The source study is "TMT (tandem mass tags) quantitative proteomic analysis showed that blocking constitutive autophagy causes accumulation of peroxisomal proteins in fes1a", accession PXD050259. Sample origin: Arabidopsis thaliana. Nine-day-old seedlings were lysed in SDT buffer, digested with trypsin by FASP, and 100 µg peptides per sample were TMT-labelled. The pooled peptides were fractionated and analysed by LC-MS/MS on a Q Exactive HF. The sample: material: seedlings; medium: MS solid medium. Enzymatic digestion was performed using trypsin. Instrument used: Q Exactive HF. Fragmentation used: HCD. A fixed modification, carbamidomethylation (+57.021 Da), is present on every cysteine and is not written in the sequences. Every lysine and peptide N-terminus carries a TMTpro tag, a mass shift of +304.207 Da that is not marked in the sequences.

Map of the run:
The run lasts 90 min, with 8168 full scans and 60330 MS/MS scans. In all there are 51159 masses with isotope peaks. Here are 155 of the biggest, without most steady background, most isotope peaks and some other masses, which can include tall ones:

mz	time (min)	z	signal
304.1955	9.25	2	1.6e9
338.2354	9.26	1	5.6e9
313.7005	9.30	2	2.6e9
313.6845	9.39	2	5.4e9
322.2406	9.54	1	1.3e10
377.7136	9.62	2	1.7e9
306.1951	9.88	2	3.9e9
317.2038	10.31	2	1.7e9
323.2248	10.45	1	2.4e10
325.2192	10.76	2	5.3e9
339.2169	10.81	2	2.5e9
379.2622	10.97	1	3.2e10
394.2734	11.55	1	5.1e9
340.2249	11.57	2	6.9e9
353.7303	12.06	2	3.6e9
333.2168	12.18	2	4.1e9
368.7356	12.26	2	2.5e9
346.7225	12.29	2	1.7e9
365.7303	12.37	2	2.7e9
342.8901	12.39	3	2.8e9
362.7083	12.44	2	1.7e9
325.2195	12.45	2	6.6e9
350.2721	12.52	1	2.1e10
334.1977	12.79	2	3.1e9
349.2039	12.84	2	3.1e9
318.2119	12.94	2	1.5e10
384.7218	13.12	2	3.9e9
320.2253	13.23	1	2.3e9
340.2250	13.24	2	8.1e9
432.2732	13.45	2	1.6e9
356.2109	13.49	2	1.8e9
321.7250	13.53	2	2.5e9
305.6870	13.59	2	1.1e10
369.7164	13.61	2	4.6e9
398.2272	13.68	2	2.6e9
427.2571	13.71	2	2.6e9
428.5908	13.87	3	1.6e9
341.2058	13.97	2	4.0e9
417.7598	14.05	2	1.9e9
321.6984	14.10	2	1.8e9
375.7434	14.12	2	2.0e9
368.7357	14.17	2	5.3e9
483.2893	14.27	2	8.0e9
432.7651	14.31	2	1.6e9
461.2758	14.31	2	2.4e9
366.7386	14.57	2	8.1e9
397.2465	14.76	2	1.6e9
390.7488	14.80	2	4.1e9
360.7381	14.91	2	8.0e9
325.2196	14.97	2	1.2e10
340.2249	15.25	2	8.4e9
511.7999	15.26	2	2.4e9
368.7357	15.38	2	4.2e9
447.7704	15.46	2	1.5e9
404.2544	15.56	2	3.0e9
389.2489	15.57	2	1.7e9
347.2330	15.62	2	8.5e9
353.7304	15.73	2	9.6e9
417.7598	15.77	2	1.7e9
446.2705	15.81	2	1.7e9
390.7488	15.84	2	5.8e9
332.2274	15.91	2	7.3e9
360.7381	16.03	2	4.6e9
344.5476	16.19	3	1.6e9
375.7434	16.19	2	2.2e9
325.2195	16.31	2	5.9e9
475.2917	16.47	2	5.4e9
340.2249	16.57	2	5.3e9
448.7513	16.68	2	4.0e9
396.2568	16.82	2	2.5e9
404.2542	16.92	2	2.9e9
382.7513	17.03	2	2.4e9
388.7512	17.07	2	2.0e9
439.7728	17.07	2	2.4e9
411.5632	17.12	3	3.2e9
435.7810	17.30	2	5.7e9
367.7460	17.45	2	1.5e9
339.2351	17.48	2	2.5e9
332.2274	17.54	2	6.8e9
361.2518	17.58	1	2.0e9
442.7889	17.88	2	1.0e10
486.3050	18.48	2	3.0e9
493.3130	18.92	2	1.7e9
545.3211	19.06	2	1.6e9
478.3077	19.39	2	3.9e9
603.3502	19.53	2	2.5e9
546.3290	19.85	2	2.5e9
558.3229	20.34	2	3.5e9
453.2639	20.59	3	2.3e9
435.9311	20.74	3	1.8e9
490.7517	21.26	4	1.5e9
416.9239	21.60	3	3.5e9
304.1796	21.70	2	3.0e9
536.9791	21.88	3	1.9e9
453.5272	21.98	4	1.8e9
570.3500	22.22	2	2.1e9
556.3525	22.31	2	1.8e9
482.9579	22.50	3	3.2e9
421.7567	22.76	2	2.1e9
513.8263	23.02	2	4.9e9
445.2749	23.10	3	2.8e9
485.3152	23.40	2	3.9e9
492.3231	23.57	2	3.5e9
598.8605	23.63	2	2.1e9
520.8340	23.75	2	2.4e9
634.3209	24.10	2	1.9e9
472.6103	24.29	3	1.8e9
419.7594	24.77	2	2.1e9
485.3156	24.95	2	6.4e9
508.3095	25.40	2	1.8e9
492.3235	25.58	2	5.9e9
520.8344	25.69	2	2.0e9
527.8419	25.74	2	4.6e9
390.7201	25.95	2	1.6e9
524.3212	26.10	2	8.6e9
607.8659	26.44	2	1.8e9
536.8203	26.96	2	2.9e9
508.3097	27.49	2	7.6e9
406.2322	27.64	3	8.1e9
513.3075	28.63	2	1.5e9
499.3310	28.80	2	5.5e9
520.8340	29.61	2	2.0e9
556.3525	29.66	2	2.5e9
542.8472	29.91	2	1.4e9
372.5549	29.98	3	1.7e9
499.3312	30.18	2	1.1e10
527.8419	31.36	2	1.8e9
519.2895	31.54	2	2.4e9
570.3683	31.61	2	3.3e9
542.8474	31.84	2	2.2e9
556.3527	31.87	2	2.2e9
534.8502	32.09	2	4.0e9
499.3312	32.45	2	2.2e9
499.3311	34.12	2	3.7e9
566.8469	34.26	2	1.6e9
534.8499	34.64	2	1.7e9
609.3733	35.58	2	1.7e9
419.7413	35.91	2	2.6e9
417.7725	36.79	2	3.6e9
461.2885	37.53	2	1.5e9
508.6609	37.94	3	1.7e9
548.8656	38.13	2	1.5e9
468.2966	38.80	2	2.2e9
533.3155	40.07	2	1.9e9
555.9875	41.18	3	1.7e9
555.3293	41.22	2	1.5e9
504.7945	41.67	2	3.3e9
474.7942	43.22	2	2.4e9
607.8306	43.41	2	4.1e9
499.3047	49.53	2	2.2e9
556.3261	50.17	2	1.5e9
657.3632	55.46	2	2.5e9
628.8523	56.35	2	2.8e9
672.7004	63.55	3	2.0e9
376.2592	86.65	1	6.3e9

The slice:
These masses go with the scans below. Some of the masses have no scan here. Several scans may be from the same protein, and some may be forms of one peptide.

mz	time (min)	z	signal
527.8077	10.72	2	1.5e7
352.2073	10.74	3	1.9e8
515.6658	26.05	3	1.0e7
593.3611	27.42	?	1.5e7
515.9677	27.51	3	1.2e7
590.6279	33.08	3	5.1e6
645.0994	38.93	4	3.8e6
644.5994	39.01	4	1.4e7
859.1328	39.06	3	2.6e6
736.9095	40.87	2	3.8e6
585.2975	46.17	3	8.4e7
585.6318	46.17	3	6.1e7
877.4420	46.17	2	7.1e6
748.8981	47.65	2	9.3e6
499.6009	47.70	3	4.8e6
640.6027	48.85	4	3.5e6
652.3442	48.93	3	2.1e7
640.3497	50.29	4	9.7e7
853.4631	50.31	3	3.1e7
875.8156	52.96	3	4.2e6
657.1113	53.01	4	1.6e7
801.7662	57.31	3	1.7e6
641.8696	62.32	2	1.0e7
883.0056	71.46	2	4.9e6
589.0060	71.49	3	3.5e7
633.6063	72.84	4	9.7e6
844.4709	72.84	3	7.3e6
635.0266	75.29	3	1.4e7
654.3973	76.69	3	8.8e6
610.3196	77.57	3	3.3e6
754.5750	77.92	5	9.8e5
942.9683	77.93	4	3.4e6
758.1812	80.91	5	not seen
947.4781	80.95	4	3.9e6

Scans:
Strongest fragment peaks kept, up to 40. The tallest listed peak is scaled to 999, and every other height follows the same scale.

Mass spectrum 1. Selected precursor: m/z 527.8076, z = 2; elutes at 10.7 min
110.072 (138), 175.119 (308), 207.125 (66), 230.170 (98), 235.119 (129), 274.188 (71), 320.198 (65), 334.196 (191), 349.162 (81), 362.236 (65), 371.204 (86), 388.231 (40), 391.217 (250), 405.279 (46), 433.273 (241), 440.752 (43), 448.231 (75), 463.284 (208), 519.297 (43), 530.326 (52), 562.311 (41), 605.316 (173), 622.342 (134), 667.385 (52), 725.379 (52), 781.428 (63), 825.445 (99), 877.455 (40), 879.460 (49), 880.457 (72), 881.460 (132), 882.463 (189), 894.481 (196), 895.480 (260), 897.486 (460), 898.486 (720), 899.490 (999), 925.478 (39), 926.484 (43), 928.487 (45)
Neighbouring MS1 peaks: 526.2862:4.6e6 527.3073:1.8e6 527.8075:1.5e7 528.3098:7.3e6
Candidate peptides:
1. GAPHNVR, 0.99
What each peak is: 110.072: H immonium | 175.119: y1 | 274.188: y2 | 334.196: b4++ | 349.162: int. PHN | 362.236: b1 | 371.204: y3-NH3 | 388.231: y3 | 391.217: b5++ | 405.279: a2 | 433.273: b2 | 440.752: b6++ | 448.231: int. PHNV | 519.297: prec-NH3++ | 530.326: b3 | 605.316: y5-NH3 | 622.342: y5 | 667.385: b4 | 781.428: b5

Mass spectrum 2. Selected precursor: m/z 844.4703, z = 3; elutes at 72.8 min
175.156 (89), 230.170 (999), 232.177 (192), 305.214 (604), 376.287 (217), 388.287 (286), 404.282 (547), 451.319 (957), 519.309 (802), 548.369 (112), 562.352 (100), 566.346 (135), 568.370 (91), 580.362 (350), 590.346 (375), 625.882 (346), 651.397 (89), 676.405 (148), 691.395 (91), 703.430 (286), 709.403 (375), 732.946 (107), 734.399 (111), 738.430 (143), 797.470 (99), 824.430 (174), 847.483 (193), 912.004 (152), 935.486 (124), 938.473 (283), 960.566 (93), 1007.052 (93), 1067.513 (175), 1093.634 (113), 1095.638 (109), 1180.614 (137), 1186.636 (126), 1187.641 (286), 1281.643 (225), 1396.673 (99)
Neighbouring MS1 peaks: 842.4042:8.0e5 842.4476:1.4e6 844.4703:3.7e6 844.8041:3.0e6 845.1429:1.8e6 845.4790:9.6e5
Candidate peptides:
1. VDAIKDTLENDEEK, 0.99
What each peak is: 305.214: cleaved tag | 376.287: a1 | 404.282: b1 | 451.319: y1 | 519.309: b2 | 562.352: a3 | 568.370: b5++ | 580.362: y2 | 590.346: b3 | 625.882: b6++ | 676.405: b7++ | 691.395: y3-H2O | 703.430: b4 | 709.403: y3 | 732.946: b8++ | 797.470: b9++ | 824.430: y4 | 912.004: b11++ | 938.473: y5 | 1007.052: y12++ | 1067.513: y6 | 1281.643: y8 | 1396.673: y9

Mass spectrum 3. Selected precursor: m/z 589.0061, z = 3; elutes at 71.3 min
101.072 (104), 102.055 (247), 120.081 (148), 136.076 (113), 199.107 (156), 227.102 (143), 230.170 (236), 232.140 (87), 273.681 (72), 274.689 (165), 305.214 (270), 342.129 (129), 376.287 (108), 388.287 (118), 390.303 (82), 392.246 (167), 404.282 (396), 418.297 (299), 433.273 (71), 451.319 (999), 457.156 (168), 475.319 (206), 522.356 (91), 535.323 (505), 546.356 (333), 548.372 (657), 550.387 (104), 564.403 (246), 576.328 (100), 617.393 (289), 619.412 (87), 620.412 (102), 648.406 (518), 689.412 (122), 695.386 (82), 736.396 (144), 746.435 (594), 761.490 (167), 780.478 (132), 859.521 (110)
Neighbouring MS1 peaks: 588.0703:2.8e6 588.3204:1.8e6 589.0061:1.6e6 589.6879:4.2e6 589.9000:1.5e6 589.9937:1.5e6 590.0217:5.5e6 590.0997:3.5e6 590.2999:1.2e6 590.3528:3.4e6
Candidate peptides:
1. VMLLPEDDPK, 0.99
What each peak is: 102.055: E immonium | 199.107: int. PE-CO | 227.102: int. PE | 274.689: y2++ | 305.214: cleaved tag | 342.129: int. PED | 376.287: a1 | 404.282: b1 | 451.319: y1 | 457.156: int. PEDD | 535.323: b2 | 548.372: y2 | 620.412: a3 | 648.406: b3 | 761.490: b4

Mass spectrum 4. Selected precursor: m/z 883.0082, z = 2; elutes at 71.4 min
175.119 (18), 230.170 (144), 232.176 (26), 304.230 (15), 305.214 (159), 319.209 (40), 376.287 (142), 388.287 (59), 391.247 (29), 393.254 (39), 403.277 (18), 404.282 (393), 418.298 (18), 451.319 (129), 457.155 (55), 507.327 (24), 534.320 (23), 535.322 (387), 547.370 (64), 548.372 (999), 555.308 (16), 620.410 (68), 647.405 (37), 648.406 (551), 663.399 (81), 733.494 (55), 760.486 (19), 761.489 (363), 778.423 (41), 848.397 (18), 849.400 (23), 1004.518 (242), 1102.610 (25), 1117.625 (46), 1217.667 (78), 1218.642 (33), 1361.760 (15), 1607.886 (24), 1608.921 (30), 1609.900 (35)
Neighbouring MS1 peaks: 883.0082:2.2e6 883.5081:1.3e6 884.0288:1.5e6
Same neutral mass as scan 3, in a different charge state and at about the same time. Recurring here: scan 3's b1, b2, b3, b4, y1 and y2.
Candidate peptides:
1. VMLLPEDDPK, 0.99
What each peak is: 305.214: cleaved tag | 376.287: a1 | 404.282: b1 | 451.319: y1 | 457.155: int. PEDD | 507.327: a2 | 535.322: b2 | 548.372: y2 | 620.410: a3 | 648.406: b3 | 663.399: y3 | 733.494: a4 | 761.489: b4 | 778.423: y4 | 1004.518: y6 | 1102.610: b7

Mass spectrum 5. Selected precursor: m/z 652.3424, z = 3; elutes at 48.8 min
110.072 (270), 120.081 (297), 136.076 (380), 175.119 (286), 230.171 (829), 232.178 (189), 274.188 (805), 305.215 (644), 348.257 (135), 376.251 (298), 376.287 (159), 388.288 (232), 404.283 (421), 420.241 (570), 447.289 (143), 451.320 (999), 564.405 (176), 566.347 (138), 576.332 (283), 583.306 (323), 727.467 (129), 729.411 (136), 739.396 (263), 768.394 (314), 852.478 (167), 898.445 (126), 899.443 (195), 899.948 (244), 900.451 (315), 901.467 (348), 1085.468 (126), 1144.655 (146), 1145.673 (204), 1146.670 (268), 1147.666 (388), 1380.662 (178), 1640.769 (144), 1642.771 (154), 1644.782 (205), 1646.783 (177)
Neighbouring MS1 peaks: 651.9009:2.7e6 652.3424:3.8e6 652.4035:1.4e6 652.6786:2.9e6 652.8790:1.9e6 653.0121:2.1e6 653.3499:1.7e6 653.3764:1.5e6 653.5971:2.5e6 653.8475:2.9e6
Candidate peptides:
1. DYPENFRYDK, 0.99
What each peak is: 120.081: F immonium | 136.076: Y immonium | 305.215: cleaved tag | 420.241: b1 | 451.320: y1 | 566.347: y2 | 583.306: b2 | 729.411: y3 | 768.394: y9++

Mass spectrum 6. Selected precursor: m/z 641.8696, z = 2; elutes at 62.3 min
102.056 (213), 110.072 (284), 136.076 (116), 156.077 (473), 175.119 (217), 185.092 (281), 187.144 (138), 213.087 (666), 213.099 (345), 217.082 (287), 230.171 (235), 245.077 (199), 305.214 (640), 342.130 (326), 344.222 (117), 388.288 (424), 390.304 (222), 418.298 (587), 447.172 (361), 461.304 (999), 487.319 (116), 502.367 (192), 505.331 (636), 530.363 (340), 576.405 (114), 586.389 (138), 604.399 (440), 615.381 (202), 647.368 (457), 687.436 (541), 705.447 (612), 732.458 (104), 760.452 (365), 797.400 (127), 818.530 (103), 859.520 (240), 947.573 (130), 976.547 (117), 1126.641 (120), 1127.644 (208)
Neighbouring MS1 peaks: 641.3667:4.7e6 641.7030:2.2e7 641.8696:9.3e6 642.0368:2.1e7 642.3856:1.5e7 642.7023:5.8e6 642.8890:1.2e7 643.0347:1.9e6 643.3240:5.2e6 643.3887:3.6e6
Candidate peptides:
1. TFDEVVLR, 0.90
What each peak is: 102.056: E immonium | 175.119: y1 | 305.214: cleaved tag | 615.381: y5 | 797.400: b4
Probable co-eluting peptide: ISVTLEPKPDES/3 at m/z 641.71, with 447.172: y4 | 505.331: b2 | 604.399: b3 | 705.447: b4 | 818.530: b5 | 947.573: b6

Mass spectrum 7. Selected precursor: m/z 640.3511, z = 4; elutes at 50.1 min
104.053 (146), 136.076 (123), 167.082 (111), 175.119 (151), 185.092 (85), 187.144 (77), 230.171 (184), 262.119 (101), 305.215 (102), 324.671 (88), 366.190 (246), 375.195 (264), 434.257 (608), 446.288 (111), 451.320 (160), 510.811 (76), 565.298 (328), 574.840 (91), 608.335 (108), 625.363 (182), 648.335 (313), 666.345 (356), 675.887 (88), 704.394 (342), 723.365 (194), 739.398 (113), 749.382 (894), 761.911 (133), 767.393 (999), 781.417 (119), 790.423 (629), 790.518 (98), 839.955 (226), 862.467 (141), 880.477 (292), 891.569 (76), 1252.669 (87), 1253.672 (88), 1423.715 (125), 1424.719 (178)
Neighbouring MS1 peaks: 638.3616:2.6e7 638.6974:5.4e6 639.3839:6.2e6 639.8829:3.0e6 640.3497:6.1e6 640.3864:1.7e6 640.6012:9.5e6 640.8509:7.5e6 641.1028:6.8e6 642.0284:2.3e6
Candidate peptides:
1. EMTTIVGDGTTQEAVNKR, 0.99
What each peak is: 104.053: M immonium | 175.119: y1 | 305.215: cleaved tag | 434.257: b1 | 446.288: y5++ | 510.811: y6++ | 565.298: b2 | 574.840: y7++ | 625.363: y8++ | 648.335: b3-H2O | 666.345: b3 | 675.887: y9++ | 704.394: y10++ | 739.398: a4 | 749.382: b4-H2O | 761.911: y11++ | 767.393: b4 | 781.417: y12-H2O++ | 790.423: y12++ | 839.955: y13++ | 862.467: b5-H2O | 880.477: b5 | 891.569: y5

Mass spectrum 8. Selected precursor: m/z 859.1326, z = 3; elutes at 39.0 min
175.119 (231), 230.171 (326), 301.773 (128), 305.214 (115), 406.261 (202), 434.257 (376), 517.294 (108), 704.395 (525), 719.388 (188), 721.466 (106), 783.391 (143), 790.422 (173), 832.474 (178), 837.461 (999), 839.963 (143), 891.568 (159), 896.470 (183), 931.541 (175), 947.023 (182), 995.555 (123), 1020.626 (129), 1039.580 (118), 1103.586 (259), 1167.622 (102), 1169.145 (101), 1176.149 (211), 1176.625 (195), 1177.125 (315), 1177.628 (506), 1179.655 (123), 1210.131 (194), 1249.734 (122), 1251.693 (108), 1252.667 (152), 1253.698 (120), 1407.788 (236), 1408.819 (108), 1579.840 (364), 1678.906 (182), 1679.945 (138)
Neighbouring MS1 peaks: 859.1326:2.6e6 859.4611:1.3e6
Candidate peptides:
1. EM[Oxidation]TTIVGDGTTQEAVNKR with an M+1 precursor, 0.99
What each peak is: 175.119: y1 | 305.214: cleaved tag | 406.261: a1 | 434.257: b1 | 517.294: b2-CH4SO | 704.395: y10++ | 719.388: b4-CH4SO | 721.466: y3 | 783.391: b4 | 790.422: y12++ | 832.474: b5-CH4SO | 837.461: prec-CH4SO+++ | 839.963: y13++ | 891.568: y5 | 896.470: b5 | 931.541: b6-CH4SO | 947.023: y15++ | 1020.626: y6 | 1103.586: b8-CH4SO | 1249.734: y8 | 1407.788: y10 | 1579.840: y12 | 1678.906: y13

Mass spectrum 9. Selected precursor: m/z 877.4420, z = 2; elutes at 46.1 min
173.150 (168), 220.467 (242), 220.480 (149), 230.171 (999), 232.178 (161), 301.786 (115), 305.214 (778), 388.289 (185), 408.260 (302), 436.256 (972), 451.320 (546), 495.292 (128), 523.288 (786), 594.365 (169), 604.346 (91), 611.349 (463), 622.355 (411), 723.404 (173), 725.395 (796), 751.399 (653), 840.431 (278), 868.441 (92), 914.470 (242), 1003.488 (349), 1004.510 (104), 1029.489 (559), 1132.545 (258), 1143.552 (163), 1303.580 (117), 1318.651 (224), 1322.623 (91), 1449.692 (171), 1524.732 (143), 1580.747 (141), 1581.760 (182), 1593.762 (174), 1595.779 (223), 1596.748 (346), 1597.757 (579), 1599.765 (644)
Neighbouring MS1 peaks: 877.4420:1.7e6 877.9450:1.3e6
Candidate peptides:
1. MSVEYDNCK, 0.99
What each peak is: 305.214: cleaved tag | 408.260: a1 | 436.256: b1 | 451.320: y1 | 495.292: a2 | 523.288: b2 | 594.365: a3 | 604.346: b3-H2O | 611.349: y2 | 622.355: b3 | 723.404: a4 | 725.395: y3 | 751.399: b4 | 840.431: y4 | 868.441: prec-H2O++ | 914.470: b5 | 1003.488: y5 | 1029.489: b6 | 1132.545: y6 | 1143.552: b7 | 1303.580: b8 | 1318.651: y8

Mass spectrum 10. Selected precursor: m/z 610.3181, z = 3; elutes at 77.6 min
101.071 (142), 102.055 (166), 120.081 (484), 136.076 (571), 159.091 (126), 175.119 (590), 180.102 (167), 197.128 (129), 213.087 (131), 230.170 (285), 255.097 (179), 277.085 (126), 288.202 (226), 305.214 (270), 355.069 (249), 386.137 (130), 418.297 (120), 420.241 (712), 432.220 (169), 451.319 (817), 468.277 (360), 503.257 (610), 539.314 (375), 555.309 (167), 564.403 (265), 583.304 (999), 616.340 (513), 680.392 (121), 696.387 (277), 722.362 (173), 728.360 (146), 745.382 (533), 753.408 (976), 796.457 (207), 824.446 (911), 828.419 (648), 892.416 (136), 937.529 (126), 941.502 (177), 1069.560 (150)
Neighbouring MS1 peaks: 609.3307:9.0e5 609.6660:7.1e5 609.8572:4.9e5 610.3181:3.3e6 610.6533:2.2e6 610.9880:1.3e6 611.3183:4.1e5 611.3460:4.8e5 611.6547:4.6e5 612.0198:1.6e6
Candidate peptides:
1. DYIGALM[Oxidation]ELAQER, 0.99
What each peak is: 101.071: Q immonium | 102.055: E immonium | 136.076: Y immonium | 175.119: y1 | 277.085: int. M[Oxidation]E | 305.214: cleaved tag | 420.241: b1 | 432.220: y3 | 503.257: y4 | 555.309: a2 | 583.304: b2 | 616.340: y5 | 696.387: b3 | 728.360: y6-NH3 | 745.382: y6 | 753.408: b4 | 824.446: b5 | 828.419: y7-CH4SO | 892.416: y7 | 937.529: b6 | 941.502: y8-CH4SO | 1069.560: y10-CH4SO

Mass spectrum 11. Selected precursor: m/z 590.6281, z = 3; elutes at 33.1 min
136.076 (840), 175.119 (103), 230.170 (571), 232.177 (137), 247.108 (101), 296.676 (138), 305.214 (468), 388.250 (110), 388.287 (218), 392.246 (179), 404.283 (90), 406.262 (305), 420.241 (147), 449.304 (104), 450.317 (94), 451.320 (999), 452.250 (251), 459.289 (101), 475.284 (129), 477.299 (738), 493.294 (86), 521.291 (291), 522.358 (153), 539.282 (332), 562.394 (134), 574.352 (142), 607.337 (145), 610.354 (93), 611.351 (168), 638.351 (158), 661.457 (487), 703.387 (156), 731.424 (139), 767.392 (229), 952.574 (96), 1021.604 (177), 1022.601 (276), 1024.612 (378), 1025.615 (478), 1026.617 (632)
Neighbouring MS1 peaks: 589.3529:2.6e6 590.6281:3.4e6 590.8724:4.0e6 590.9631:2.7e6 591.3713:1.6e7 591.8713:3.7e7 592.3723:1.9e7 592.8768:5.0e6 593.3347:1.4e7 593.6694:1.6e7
Compared with scan 9, this peptide measures about 15.99 Da heavier. The peaks in common include that scan's y1 and y2. Moved by the same mass: that scan's b1 to 452.250, b2 to 539.282, b3 to 638.351, b4 to 767.392.
Candidate peptides:
1. M[Oxidation]SVEYDNCK, 0.99
What each peak is: 136.076: Y immonium | 305.214: cleaved tag | 451.320: y1 | 452.250: b1 | 475.284: b2-CH4SO | 539.282: b2 | 574.352: b3-CH4SO | 610.354: a3 | 611.351: y2 | 638.351: b3 | 767.392: b4

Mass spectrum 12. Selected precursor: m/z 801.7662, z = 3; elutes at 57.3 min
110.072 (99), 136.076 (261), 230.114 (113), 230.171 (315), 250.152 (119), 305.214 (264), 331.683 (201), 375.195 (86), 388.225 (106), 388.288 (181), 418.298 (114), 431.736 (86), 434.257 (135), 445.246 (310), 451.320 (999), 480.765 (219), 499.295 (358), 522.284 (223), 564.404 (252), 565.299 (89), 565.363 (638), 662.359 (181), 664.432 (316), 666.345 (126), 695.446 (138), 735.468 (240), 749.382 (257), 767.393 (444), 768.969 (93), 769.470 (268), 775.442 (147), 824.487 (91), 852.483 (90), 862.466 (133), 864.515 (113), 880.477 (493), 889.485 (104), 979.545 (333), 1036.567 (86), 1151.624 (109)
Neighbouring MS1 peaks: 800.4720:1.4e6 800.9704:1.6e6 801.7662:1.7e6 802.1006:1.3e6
Candidate peptides:
1. EMTTIVGDGTTQEAVNK with an M+1 precursor, 0.99
What each peak is: 230.114: int. TQ | 305.214: cleaved tag | 434.257: b1 | 451.320: y1 | 565.299: b2 | 565.363: y2 | 664.432: y3 | 666.345: b3 | 735.468: y4 | 749.382: b4-H2O | 767.393: b4 | 852.483: a5 | 862.466: b5-H2O | 864.515: y5 | 880.477: b5 | 979.545: b6 | 1036.567: b7

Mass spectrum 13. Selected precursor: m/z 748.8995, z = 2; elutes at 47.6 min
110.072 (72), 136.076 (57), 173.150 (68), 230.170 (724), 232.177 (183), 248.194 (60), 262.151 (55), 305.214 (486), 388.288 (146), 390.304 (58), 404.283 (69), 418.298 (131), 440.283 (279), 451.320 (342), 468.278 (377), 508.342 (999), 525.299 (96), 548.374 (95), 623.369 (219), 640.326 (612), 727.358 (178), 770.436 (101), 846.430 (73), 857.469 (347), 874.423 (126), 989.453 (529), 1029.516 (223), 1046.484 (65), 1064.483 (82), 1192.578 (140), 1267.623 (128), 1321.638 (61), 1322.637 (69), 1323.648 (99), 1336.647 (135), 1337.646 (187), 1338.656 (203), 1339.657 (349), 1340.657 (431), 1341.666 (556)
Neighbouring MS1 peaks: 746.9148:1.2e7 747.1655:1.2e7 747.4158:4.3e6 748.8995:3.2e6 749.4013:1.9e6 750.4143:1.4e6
Candidate peptides:
1. YGDSFDGK, 0.99
What each peak is: 136.076: Y immonium | 305.214: cleaved tag | 440.283: a1 | 451.320: y1 | 468.278: b1 | 508.342: y2 | 525.299: b2 | 623.369: y3 | 640.326: b3 | 727.358: b4 | 770.436: y4 | 846.430: a5 | 857.469: y5 | 874.423: b5 | 989.453: b6 | 1029.516: y7 | 1046.484: b7

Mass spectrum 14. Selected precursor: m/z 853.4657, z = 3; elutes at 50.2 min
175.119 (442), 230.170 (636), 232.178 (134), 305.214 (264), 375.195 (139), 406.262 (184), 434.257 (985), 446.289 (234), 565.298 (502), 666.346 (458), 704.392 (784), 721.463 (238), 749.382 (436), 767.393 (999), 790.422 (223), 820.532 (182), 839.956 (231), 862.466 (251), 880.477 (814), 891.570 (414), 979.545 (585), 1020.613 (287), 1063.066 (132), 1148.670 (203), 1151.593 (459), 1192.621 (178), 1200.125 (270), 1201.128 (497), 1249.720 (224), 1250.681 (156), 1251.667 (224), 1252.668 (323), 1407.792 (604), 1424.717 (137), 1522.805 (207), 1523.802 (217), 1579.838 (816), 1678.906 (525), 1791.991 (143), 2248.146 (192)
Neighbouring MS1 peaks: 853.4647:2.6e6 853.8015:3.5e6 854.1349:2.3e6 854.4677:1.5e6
The same neutral mass as scan 7, in a different charge state and at about the same time. Recurring here: scan 7's b4, b5, y1, y5, y5++, y10++, y12++ and y13++.
Candidate peptides:
1. EMTTIVGDGTTQEAVNKR, 0.99
What each peak is: 175.119: y1 | 305.214: cleaved tag | 406.262: a1 | 434.257: b1 | 446.289: y5++ | 565.298: b2 | 666.346: b3 | 704.392: y10++ | 721.463: y3 | 749.382: b4-H2O | 767.393: b4 | 790.422: y12++ | 820.532: y4 | 839.956: y13++ | 862.466: b5-H2O | 880.477: b5 | 891.570: y5 | 979.545: b6 | 1020.613: y6 | 1063.066: y17++ | 1148.670: y7 | 1151.593: b8 | 1249.720: y8 | 1407.792: y10 | 1522.805: y11 | 1523.802: y11 isotope | 1579.838: y12 | 1678.906: y13 | 1791.991: y14

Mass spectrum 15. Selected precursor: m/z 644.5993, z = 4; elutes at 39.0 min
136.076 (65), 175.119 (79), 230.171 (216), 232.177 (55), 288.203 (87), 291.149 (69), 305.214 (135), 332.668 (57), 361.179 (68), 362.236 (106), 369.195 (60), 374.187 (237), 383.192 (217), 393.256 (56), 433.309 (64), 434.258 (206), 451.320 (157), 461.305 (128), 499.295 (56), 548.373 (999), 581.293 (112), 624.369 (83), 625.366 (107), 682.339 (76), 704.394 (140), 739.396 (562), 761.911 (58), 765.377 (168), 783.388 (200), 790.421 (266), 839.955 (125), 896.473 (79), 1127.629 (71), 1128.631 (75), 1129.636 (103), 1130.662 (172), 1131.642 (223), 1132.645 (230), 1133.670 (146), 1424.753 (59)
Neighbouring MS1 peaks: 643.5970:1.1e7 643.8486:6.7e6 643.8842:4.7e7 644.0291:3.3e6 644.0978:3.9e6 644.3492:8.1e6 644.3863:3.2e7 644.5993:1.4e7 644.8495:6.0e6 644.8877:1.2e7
Candidate peptides:
1. EM[Oxidation]TTIVGDGTTQEAVNKR with an M+1 precursor, 0.99
What each peak is: 175.119: y1 | 305.214: cleaved tag | 434.258: b1 | 581.293: b2 | 625.366: y8++ | 682.339: b3 | 704.394: y10++ | 761.911: y11++ | 765.377: b4-H2O | 783.388: b4 | 790.421: y12++ | 839.955: y13++ | 896.473: b5 | 1130.662: y7-H2O | 1131.642: y7-NH3 | 1132.645: y7-NH3 isotope

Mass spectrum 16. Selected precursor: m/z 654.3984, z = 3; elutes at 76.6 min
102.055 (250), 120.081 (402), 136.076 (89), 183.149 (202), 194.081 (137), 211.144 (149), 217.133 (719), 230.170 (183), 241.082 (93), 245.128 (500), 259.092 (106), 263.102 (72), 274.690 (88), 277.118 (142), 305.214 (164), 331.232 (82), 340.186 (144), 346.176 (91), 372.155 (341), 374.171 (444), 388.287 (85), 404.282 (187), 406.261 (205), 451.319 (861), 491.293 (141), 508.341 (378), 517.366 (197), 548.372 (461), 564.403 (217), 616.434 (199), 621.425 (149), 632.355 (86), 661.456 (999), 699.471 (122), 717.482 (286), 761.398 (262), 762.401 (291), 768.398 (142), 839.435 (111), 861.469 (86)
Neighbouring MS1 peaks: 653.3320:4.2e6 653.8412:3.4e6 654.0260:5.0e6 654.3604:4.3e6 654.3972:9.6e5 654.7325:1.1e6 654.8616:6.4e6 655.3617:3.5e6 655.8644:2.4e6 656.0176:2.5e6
Candidate peptides:
1. VLVTPLELEDPK, 0.99
What each peak is: 102.055: E immonium | 274.690: y2++ | 305.214: cleaved tag | 340.186: int. PLE | 404.282: b1 | 451.319: y1 | 517.366: b2 | 548.372: y2 | 616.434: b3 | 699.471: b4-H2O | 717.482: b4

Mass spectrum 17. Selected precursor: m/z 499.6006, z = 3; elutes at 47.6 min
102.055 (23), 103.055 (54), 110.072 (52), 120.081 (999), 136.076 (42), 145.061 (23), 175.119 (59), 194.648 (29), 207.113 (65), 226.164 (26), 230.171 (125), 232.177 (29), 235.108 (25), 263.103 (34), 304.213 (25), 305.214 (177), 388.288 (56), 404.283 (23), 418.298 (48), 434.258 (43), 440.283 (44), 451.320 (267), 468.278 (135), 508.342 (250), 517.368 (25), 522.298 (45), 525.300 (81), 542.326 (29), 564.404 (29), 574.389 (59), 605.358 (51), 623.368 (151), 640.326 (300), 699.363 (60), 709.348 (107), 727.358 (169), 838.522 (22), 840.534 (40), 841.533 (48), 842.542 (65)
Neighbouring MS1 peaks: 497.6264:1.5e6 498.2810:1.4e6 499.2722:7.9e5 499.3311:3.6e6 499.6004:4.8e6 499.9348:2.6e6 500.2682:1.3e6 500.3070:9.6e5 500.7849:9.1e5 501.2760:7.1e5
Same neutral mass as scan 13, in a different charge state and at about the same time. Recurring here: that scan's b1, b2, b3, b4, y1, y2 and y3.
Candidate peptides:
1. YGDSFDGK, 0.99
What each peak is: 120.081: F immonium | 136.076: Y immonium | 207.113: int. SF-CO | 226.164: y1++ | 235.108: int. SF | 263.103: int. FD | 305.214: cleaved tag | 440.283: a1 | 451.320: y1 | 468.278: b1 | 508.342: y2 | 525.300: b2 | 605.358: y3-H2O | 623.368: y3 | 640.326: b3 | 699.363: a4 | 709.348: b4-H2O | 727.358: b4

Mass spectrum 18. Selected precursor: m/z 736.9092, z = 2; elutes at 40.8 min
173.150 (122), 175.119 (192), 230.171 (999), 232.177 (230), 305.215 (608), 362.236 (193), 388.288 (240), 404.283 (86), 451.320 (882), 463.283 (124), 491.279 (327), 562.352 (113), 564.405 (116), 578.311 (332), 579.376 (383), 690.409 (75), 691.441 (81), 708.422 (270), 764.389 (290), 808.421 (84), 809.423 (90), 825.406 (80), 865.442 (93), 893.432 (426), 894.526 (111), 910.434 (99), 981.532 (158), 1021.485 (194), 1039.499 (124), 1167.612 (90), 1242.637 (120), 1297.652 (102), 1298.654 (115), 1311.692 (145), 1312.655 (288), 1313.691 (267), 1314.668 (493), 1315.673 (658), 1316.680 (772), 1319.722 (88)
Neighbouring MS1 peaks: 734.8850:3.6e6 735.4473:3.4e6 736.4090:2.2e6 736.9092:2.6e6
Candidate peptides:
1. GESWEQK with an M+1 precursor, 0.99
What each peak is: 305.215: cleaved tag | 362.236: b1 | 451.320: y1 | 463.283: a2 | 491.279: b2 | 562.352: y2-NH3 | 578.311: b3 | 579.376: y2 | 690.409: y3-H2O | 708.422: y3 | 764.389: b4 | 865.442: a5 | 893.432: b5 | 981.532: y5 | 1021.485: b6

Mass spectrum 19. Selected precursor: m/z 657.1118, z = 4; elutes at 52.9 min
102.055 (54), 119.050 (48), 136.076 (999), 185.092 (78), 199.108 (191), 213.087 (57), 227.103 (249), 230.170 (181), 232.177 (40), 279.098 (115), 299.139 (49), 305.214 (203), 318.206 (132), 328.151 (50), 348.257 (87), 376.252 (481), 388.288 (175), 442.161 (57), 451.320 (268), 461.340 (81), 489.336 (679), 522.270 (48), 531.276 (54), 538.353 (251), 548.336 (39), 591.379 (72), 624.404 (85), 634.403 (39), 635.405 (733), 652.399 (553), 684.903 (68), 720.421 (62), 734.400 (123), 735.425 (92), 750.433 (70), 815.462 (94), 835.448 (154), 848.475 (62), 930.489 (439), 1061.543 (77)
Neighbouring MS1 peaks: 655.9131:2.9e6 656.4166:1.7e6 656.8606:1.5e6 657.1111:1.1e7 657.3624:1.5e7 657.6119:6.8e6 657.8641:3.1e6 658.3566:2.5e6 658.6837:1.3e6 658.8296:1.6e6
Candidate peptides:
1. AIYYDPETGKEDPSK, 0.99
What each peak is: 102.055: E immonium | 136.076: Y immonium | 185.092: int. PS | 199.108: int. PE-CO | 213.087: int. DP | 227.103: int. PE | 279.098: int. YD | 305.214: cleaved tag | 318.206: y3++ | 328.151: int. PET | 348.257: a1 | 376.252: b1 | 442.161: int. YYD | 451.320: y1 | 461.340: a2 | 489.336: b2 | 538.353: y2 | 591.379: int. TGK | 624.404: a3 | 635.405: y3 | 652.399: b3 | 684.903: y7++ | 720.421: int. ETGK | 734.400: int. GKED | 735.425: y8++ | 750.433: y4 | 815.462: b4 | 848.475: y10++ | 930.489: b5

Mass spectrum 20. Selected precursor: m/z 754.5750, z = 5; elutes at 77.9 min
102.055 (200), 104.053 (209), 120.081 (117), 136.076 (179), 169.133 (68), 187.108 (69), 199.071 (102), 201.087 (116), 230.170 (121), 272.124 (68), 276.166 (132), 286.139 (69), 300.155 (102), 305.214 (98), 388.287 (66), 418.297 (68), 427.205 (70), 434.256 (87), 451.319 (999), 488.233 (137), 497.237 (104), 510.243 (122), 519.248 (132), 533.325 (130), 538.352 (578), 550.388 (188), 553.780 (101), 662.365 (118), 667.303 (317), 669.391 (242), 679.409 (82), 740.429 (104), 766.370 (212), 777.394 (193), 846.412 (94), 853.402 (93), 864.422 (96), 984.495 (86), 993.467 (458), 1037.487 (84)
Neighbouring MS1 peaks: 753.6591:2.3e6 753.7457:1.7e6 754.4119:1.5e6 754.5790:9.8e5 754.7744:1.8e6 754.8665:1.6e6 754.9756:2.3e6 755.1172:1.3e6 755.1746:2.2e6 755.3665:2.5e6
Candidate peptides:
1. EVEDSELADVAAVSAGNNHEVGSMIAEAMSK, 0.90
What each peak is: 102.055: E immonium | 104.053: M immonium | 187.108: int. VS | 201.087: int. AE | 272.124: int. AEA | 286.139: int. ADV | 300.155: int. LAD | 305.214: cleaved tag | 434.256: b1 | 451.319: y1 | 533.325: b2 | 538.352: y2 | 662.365: b3 | 669.391: y3 | 740.429: y4 | 777.394: b4 | 846.412: b5-H2O | 864.422: b5 | 993.467: b6

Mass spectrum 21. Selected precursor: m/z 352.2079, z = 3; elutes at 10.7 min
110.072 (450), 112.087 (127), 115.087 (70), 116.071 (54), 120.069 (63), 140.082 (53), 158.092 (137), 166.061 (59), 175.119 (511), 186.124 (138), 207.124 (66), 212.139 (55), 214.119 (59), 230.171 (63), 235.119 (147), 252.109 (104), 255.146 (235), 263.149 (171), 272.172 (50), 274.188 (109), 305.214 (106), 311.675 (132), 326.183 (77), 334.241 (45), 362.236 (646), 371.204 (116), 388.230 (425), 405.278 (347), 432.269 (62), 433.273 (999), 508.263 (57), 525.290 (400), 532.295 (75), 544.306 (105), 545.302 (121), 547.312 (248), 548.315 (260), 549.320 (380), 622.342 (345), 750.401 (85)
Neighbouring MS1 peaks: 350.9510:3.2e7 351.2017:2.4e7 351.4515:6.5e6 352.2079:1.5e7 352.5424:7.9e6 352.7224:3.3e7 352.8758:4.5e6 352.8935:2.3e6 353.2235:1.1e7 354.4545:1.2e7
Same neutral mass as scan 1, in a different charge state and at about the same time. The peaks in common include scan 1's b1, b2, y1, y2, y3 and y5.
Candidate peptides:
1. GAPHNVR, 0.99
What each peak is: 110.072: H immonium | 112.087: R-NH3 immonium | 158.092: y1-NH3 | 175.119: y1 | 186.124: int. NV-CO | 207.124: int. PH-CO | 214.119: int. NV | 235.119: int. PH | 252.109: int. HN | 263.149: y4++ | 274.188: y2 | 305.214: cleaved tag | 311.675: y5++ | 334.241: a1 | 362.236: b1 | 371.204: y3-NH3 | 388.230: y3 | 405.278: a2 | 433.273: b2 | 508.263: y4-NH3 | 525.290: y4 | 622.342: y5

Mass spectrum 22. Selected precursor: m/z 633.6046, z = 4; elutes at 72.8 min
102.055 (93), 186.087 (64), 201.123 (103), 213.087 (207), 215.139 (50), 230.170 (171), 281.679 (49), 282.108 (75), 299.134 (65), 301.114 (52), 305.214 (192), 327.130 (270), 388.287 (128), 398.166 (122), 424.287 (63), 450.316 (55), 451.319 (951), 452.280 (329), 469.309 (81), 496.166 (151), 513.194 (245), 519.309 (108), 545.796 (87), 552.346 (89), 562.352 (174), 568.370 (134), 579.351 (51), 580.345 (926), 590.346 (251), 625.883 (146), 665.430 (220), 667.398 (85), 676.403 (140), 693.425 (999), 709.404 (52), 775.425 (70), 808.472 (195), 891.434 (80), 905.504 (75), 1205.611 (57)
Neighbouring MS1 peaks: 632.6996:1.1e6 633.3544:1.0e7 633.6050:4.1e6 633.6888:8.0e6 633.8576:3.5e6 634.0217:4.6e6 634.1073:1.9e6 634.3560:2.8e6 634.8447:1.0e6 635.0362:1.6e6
The same neutral mass as scan 2, in a different charge state and at about the same time. Recurring here: that scan's b2, b3, b5++, b6++, b7++, y1 and y3.
Candidate peptides:
1. VDAIKDTLENDEEK, 0.99
What each peak is: 102.055: E immonium | 281.679: y2-H2O++ | 305.214: cleaved tag | 451.319: y1 | 519.309: b2 | 562.352: a3 | 568.370: b5++ | 590.346: b3 | 625.883: b6++ | 667.398: b7-H2O++ | 676.403: b7++ | 709.404: y3

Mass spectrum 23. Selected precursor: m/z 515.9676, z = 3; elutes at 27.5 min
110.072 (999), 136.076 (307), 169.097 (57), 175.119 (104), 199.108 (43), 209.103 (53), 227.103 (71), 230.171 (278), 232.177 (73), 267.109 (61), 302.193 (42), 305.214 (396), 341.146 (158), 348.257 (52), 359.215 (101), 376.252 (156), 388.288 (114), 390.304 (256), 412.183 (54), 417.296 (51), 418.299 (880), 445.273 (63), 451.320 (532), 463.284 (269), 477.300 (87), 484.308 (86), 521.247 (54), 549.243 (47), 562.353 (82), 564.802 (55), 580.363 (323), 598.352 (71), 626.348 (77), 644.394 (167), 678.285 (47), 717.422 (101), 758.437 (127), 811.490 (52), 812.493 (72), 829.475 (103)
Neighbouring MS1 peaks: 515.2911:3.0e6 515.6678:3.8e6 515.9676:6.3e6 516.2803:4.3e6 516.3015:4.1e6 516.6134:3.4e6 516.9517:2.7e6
Candidate peptides:
1. IPENAHEK, 0.99
What each peak is: 110.072: H immonium | 199.108: int. PE-CO | 209.103: int. AH | 227.103: int. PE | 267.109: int. HE | 305.214: cleaved tag | 341.146: int. PEN | 359.215: y3++ | 390.304: a1 | 412.183: int. PENA | 418.299: b1 | 451.320: y1 | 549.243: int. PENAH | 562.353: y2-H2O | 564.802: y7++ | 580.363: y2 | 644.394: b3 | 678.285: int. PENAHE | 717.422: y3 | 758.437: b4 | 829.475: b5

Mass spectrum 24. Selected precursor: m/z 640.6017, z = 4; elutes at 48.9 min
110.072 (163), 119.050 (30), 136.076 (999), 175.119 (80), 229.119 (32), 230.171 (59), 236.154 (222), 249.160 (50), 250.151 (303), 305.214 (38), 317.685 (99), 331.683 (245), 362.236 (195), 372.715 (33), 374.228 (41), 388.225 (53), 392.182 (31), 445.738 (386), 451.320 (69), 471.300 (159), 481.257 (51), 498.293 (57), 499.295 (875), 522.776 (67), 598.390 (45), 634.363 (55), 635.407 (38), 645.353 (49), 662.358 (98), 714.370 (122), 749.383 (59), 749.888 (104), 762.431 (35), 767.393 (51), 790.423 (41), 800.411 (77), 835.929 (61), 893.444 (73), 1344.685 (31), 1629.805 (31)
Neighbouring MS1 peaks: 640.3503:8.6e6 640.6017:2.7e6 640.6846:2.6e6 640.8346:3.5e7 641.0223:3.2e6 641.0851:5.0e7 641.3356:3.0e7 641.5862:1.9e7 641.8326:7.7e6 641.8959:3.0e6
Candidate peptides:
1. EMTTIVGDGTTQEAVNKR with an M+1 precursor, 0.60
2. something unlisted, 0.40
What each peak is: 175.119: y1 | 305.214: cleaved tag | 749.383: b4-H2O | 767.393: b4 | 790.423: y12++

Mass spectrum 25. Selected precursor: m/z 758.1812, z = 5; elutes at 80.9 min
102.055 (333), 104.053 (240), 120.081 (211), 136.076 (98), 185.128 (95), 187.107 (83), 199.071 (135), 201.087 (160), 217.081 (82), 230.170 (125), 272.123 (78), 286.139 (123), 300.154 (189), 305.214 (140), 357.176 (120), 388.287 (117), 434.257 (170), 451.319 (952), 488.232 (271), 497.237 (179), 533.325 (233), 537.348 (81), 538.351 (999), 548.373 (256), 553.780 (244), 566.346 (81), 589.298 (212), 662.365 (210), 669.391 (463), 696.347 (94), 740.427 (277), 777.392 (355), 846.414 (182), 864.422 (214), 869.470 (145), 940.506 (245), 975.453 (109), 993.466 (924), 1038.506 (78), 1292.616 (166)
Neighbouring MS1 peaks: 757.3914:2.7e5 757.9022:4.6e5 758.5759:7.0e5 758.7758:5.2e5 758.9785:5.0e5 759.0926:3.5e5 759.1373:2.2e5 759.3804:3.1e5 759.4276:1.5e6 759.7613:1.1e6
Candidate peptides:
1. EVEDSELADVAAVSAGNNHEVGSM[Oxidation]IAEAMSK with an M+2 precursor, 0.85
2. something unlisted, 0.15
What each peak is: 102.055: E immonium | 104.053: M immonium | 185.128: int. LA | 187.107: int. VS | 199.071: int. SE-H2O | 201.087: int. AE | 217.081: int. SE | 272.123: int. AEA | 286.139: int. ADV | 300.154: int. LAD | 305.214: cleaved tag | 357.176: int. ADVA | 434.257: b1 | 451.319: y1 | 533.325: b2 | 538.351: y2 | 662.365: b3 | 669.391: y3 | 740.427: y4 | 777.392: b4 | 846.414: b5-H2O | 864.422: b5 | 869.470: y5 | 940.506: y6 | 975.453: b6-H2O | 993.466: b6 | 1292.616: b9

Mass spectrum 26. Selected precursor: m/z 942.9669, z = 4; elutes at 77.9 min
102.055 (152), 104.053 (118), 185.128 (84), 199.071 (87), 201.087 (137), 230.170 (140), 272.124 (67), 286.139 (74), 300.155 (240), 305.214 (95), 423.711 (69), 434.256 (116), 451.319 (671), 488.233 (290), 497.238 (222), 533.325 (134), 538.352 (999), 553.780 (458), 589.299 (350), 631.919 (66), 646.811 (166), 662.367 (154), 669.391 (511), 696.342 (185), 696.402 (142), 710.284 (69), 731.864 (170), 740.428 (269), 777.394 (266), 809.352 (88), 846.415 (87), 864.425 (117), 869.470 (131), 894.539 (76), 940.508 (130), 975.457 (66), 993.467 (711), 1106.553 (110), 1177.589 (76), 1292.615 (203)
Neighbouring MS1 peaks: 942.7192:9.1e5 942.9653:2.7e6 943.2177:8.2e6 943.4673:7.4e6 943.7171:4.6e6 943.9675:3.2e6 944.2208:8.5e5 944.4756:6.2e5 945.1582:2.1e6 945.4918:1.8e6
The same neutral mass as scan 20, in a different charge state and at about the same time. Shared peaks include that scan's b3, b4, b5, b6, y1, y2, y3 and y4.
Candidate peptides:
1. EVEDSELADVAAVSAGNNHEVGSMIAEAMSK, 0.99
What each peak is: 102.055: E immonium | 104.053: M immonium | 185.128: int. LA | 201.087: int. AE | 272.124: int. AEA | 286.139: int. ADV | 300.155: int. LAD | 305.214: cleaved tag | 434.256: b1 | 451.319: y1 | 533.325: b2 | 538.352: y2 | 662.367: b3 | 669.391: y3 | 740.428: y4 | 777.394: b4 | 846.415: b5-H2O | 864.425: b5 | 869.470: y5 | 940.508: y6 | 975.457: b6-H2O | 993.467: b6 | 1106.553: b7 | 1177.589: b8 | 1292.615: b9

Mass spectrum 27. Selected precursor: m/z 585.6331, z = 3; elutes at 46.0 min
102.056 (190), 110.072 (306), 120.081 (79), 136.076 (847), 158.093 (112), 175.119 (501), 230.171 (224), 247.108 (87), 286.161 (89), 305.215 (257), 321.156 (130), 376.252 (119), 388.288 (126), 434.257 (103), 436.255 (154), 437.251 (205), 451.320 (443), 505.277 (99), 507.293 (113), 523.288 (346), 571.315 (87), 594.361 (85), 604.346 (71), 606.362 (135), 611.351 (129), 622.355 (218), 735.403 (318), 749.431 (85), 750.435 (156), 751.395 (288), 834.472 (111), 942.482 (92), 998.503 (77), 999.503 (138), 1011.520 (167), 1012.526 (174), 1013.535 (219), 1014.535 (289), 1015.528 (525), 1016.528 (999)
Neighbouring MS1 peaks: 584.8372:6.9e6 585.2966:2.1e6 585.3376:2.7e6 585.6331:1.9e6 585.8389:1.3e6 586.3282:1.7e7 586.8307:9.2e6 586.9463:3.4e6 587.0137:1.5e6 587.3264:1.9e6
Candidate peptides:
1. MSVEYDNCK with an M+1 precursor, 0.99
What each peak is: 102.056: E immonium | 136.076: Y immonium | 305.215: cleaved tag | 436.255: b1 | 451.320: y1 | 505.277: b2-H2O | 523.288: b2 | 594.361: a3 | 604.346: b3-H2O | 611.351: y2 | 622.355: b3 | 751.395: b4

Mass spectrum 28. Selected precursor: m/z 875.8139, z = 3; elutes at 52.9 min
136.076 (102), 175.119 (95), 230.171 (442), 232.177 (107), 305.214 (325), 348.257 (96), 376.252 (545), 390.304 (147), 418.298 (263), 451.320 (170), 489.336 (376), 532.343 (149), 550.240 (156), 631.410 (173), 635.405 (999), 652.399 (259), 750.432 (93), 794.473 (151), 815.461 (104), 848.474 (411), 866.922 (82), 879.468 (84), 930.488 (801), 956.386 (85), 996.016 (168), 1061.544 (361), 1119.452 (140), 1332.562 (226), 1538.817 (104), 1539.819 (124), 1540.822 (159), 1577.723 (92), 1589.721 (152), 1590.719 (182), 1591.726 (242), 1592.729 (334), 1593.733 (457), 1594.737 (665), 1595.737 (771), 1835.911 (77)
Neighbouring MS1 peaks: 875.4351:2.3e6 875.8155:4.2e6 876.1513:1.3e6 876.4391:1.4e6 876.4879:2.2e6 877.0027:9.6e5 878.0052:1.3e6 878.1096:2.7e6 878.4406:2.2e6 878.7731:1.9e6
Same neutral mass as scan 19, at another charge and at about the same time. Shared peaks include scan 19's b2, b3, b4, b5, y1, y3, y4 and y10++.
Candidate peptides:
1. AIYYDPETGKEDPSK, 0.99
What each peak is: 136.076: Y immonium | 305.214: cleaved tag | 348.257: a1 | 376.252: b1 | 451.320: y1 | 489.336: b2 | 635.405: y3 | 652.399: b3 | 750.432: y4 | 815.461: b4 | 848.474: y10++ | 879.468: y5 | 930.488: b5 | 996.016: b12++
Probable co-eluting peptide: INVYYNEASCGR/2 at m/z 875.43, with 175.119: y1 | 532.343: b2 | 550.240: y5 | 631.410: b3 | 794.473: b4 | 956.386: y8 | 1119.452: y9 | 1332.562: y11

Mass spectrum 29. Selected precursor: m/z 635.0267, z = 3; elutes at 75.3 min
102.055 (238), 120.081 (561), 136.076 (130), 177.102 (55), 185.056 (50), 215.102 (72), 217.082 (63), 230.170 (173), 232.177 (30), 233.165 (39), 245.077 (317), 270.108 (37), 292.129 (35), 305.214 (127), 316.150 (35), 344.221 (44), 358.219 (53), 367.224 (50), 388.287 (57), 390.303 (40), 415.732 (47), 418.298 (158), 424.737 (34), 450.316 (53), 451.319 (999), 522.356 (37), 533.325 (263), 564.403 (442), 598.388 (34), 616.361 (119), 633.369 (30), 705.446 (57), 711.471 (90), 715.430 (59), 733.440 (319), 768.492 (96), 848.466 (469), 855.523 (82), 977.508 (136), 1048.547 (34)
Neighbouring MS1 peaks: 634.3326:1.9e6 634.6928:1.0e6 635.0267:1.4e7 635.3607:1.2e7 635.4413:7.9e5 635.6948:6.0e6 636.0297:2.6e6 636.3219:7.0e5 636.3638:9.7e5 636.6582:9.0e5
Candidate peptides:
1. LDTVDEASGFLK, 0.99
What each peak is: 102.055: E immonium | 120.081: F immonium | 215.102: int. VD | 217.082: int. DT | 245.077: int. DE | 292.129: int. SGF | 305.214: cleaved tag | 316.150: int. DTV | 390.303: a1 | 418.298: b1 | 451.319: y1 | 533.325: b2 | 564.403: y2 | 616.361: b3-H2O | 705.446: a4 | 711.471: y3 | 715.430: b4-H2O | 733.440: b4 | 768.492: y4 | 848.466: b5 | 855.523: y5 | 977.508: b6 | 1048.547: b7

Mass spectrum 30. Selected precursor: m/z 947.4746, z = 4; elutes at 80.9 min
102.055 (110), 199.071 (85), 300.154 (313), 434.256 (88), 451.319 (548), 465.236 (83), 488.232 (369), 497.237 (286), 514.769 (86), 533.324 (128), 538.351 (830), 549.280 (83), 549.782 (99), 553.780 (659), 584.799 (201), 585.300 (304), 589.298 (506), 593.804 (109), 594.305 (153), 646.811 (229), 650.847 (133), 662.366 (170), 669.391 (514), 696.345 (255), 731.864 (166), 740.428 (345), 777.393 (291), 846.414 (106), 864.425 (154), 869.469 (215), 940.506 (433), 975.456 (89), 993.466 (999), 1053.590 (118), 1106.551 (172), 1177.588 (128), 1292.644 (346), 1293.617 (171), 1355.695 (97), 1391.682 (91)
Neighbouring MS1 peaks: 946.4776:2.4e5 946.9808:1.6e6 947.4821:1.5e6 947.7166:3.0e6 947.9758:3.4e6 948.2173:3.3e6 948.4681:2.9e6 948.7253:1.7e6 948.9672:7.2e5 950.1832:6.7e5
Candidate peptides:
1. EVEDSELADVAAVSAGNNHEVGSM[Oxidation]IAEAMSK with an M+2 precursor, 0.80
2. EVEDSELADVAAVSAGNN[Deamidated]HEVGSM[Oxidation]IAEAMSK with an M+1 precursor, 0.10
3. EVEDSELADVAAVSAGN[Deamidated]NHEVGSM[Oxidation]IAEAMSK with an M+1 precursor, 0.10
Either deamidation, or the instrument picked a heavier isotope.
What each peak is (first sequence): 102.055: E immonium | 300.154: int. LAD | 434.256: b1 | 451.319: y1 | 533.324: b2 | 538.351: y2 | 662.366: b3 | 669.391: y3 | 740.428: y4 | 777.393: b4 | 846.414: b5-H2O | 864.425: b5 | 869.469: y5 | 940.506: y6 | 975.456: b6-H2O | 993.466: b6 | 1053.590: y7 | 1106.551: b7 | 1177.588: b8 | 1391.682: b10

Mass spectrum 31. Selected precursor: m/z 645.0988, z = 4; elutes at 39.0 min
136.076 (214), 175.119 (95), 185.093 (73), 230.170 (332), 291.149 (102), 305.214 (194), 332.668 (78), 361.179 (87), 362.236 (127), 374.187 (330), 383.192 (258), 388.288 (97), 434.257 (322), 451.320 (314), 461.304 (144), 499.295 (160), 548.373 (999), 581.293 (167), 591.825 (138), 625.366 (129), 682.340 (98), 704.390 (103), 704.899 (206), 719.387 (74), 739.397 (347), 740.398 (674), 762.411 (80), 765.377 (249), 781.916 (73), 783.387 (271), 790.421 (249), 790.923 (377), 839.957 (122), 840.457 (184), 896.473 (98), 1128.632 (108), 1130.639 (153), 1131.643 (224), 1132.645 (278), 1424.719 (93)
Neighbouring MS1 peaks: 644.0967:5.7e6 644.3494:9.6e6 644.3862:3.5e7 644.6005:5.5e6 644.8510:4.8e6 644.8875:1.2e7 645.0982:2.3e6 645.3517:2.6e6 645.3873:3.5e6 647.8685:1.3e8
Candidate peptides:
1. EM[Oxidation]TTIVGDGTTQEAVNKR with an M+3 precursor, 0.99
What each peak is: 175.119: y1 | 305.214: cleaved tag | 434.257: b1 | 581.293: b2 | 625.366: y8++ | 682.340: b3 | 719.387: b4-CH4SO | 765.377: b4-H2O | 781.916: y12-NH3++ | 783.387: b4 | 790.421: y12++ | 790.923: y12++ isotope | 839.957: y13++ | 840.457: y13++ isotope | 896.473: b5 | 1131.643: y7-NH3 | 1132.645: y7-NH3 isotope

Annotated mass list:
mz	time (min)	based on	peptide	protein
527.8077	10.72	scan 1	GAPHNVR	RFNR1 (or a close relative)
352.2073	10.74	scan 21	GAPHNVR	RFNR1 (or a close relative)
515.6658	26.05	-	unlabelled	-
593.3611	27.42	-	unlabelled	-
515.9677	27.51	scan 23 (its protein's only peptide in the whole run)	IPENAHEK	At1g36730 (rests on one peptide)
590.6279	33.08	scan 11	M[Oxidation]SVEYDNCK	CPN60B2
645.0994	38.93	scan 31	EM[Oxidation]TTIVGDGTTQEAVNKR with an M+3 precursor	CPN60B2
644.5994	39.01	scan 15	EM[Oxidation]TTIVGDGTTQEAVNKR with an M+1 precursor	CPN60B2
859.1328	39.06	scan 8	EM[Oxidation]TTIVGDGTTQEAVNKR with an M+1 precursor	CPN60B2
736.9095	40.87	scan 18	GESWEQK with an M+1 precursor	RFNR1
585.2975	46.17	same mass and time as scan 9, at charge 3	MSVEYDNCK	CPN60B2
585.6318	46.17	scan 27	MSVEYDNCK with an M+1 precursor	CPN60B2
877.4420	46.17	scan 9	MSVEYDNCK	CPN60B2
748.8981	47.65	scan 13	YGDSFDGK	RFNR1
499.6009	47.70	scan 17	YGDSFDGK	RFNR1
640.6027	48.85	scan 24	EMTTIVGDGTTQEAVNKR with an M+1 precursor (uncertain)	CPN60B2, if the peptide is right
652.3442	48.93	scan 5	DYPENFRYDK	RFNR1
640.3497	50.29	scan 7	EMTTIVGDGTTQEAVNKR	CPN60B2
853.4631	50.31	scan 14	EMTTIVGDGTTQEAVNKR	CPN60B2
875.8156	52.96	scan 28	AIYYDPETGKEDPSK	RFNR1
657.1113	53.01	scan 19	AIYYDPETGKEDPSK	RFNR1
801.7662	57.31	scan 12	EMTTIVGDGTTQEAVNK with an M+1 precursor	CPN60B2
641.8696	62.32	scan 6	TFDEVVLR	PDIL1-6
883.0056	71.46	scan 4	VMLLPEDDPK	RFNR1
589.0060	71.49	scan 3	VMLLPEDDPK	RFNR1
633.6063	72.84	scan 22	VDAIKDTLENDEEK	CPN60B2
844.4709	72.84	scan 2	VDAIKDTLENDEEK	CPN60B2
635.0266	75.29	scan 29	LDTVDEASGFLK	PDIL1-6
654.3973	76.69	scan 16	VLVTPLELEDPK	RFNR1
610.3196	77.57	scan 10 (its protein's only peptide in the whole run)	DYIGALM[Oxidation]ELAQER	At5g08650 (rests on one peptide)
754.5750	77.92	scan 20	EVEDSELADVAAVSAGNNHEVGSMIAEAMSK	CPN60B2
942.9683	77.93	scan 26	EVEDSELADVAAVSAGNNHEVGSMIAEAMSK	CPN60B2
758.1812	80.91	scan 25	EVEDSELADVAAVSAGNNHEVGSM[Oxidation]IAEAMSK with an M+2 precursor	CPN60B2
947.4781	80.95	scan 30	EVEDSELADVAAVSAGNNHEVGSM[Oxidation]IAEAMSK with an M+2 precursor (uncertain)	CPN60B2

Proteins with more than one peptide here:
- Scans 1, 3, 4, 5, 13, 16, 17, 18, 19, 21 and 28: 7 peptides of Ferredoxin--NADP reductase, root isozyme 1, chloroplastic (RFNR1, Q9M0V6). These scans cover residues 72-83, 147-153, 162-169, 178-192, 218-227, 287-296 and 357-363 of its 378 residues. 1 of the peptides could also come from a close relative.
- Scans 2, 7, 8, 9, 11, 12, 14, 15, 20, 22, 25, 26, 27, 30 and 31: 5 peptides of Chaperonin 60 subunit beta 2, chloroplastic (CPN60B2, Q9LJE4). These scans cover residues 188-218, 261-269, 378-395 and 476-489 of its 596 residues. Scan 24 may belong here too.
- Scans 6 and 29: 2 peptides of Protein disulfide isomerase-like 1-6 (PDIL1-6, Q66GQ3). These scans cover residues 188-199 and 425-432 of its 534 residues.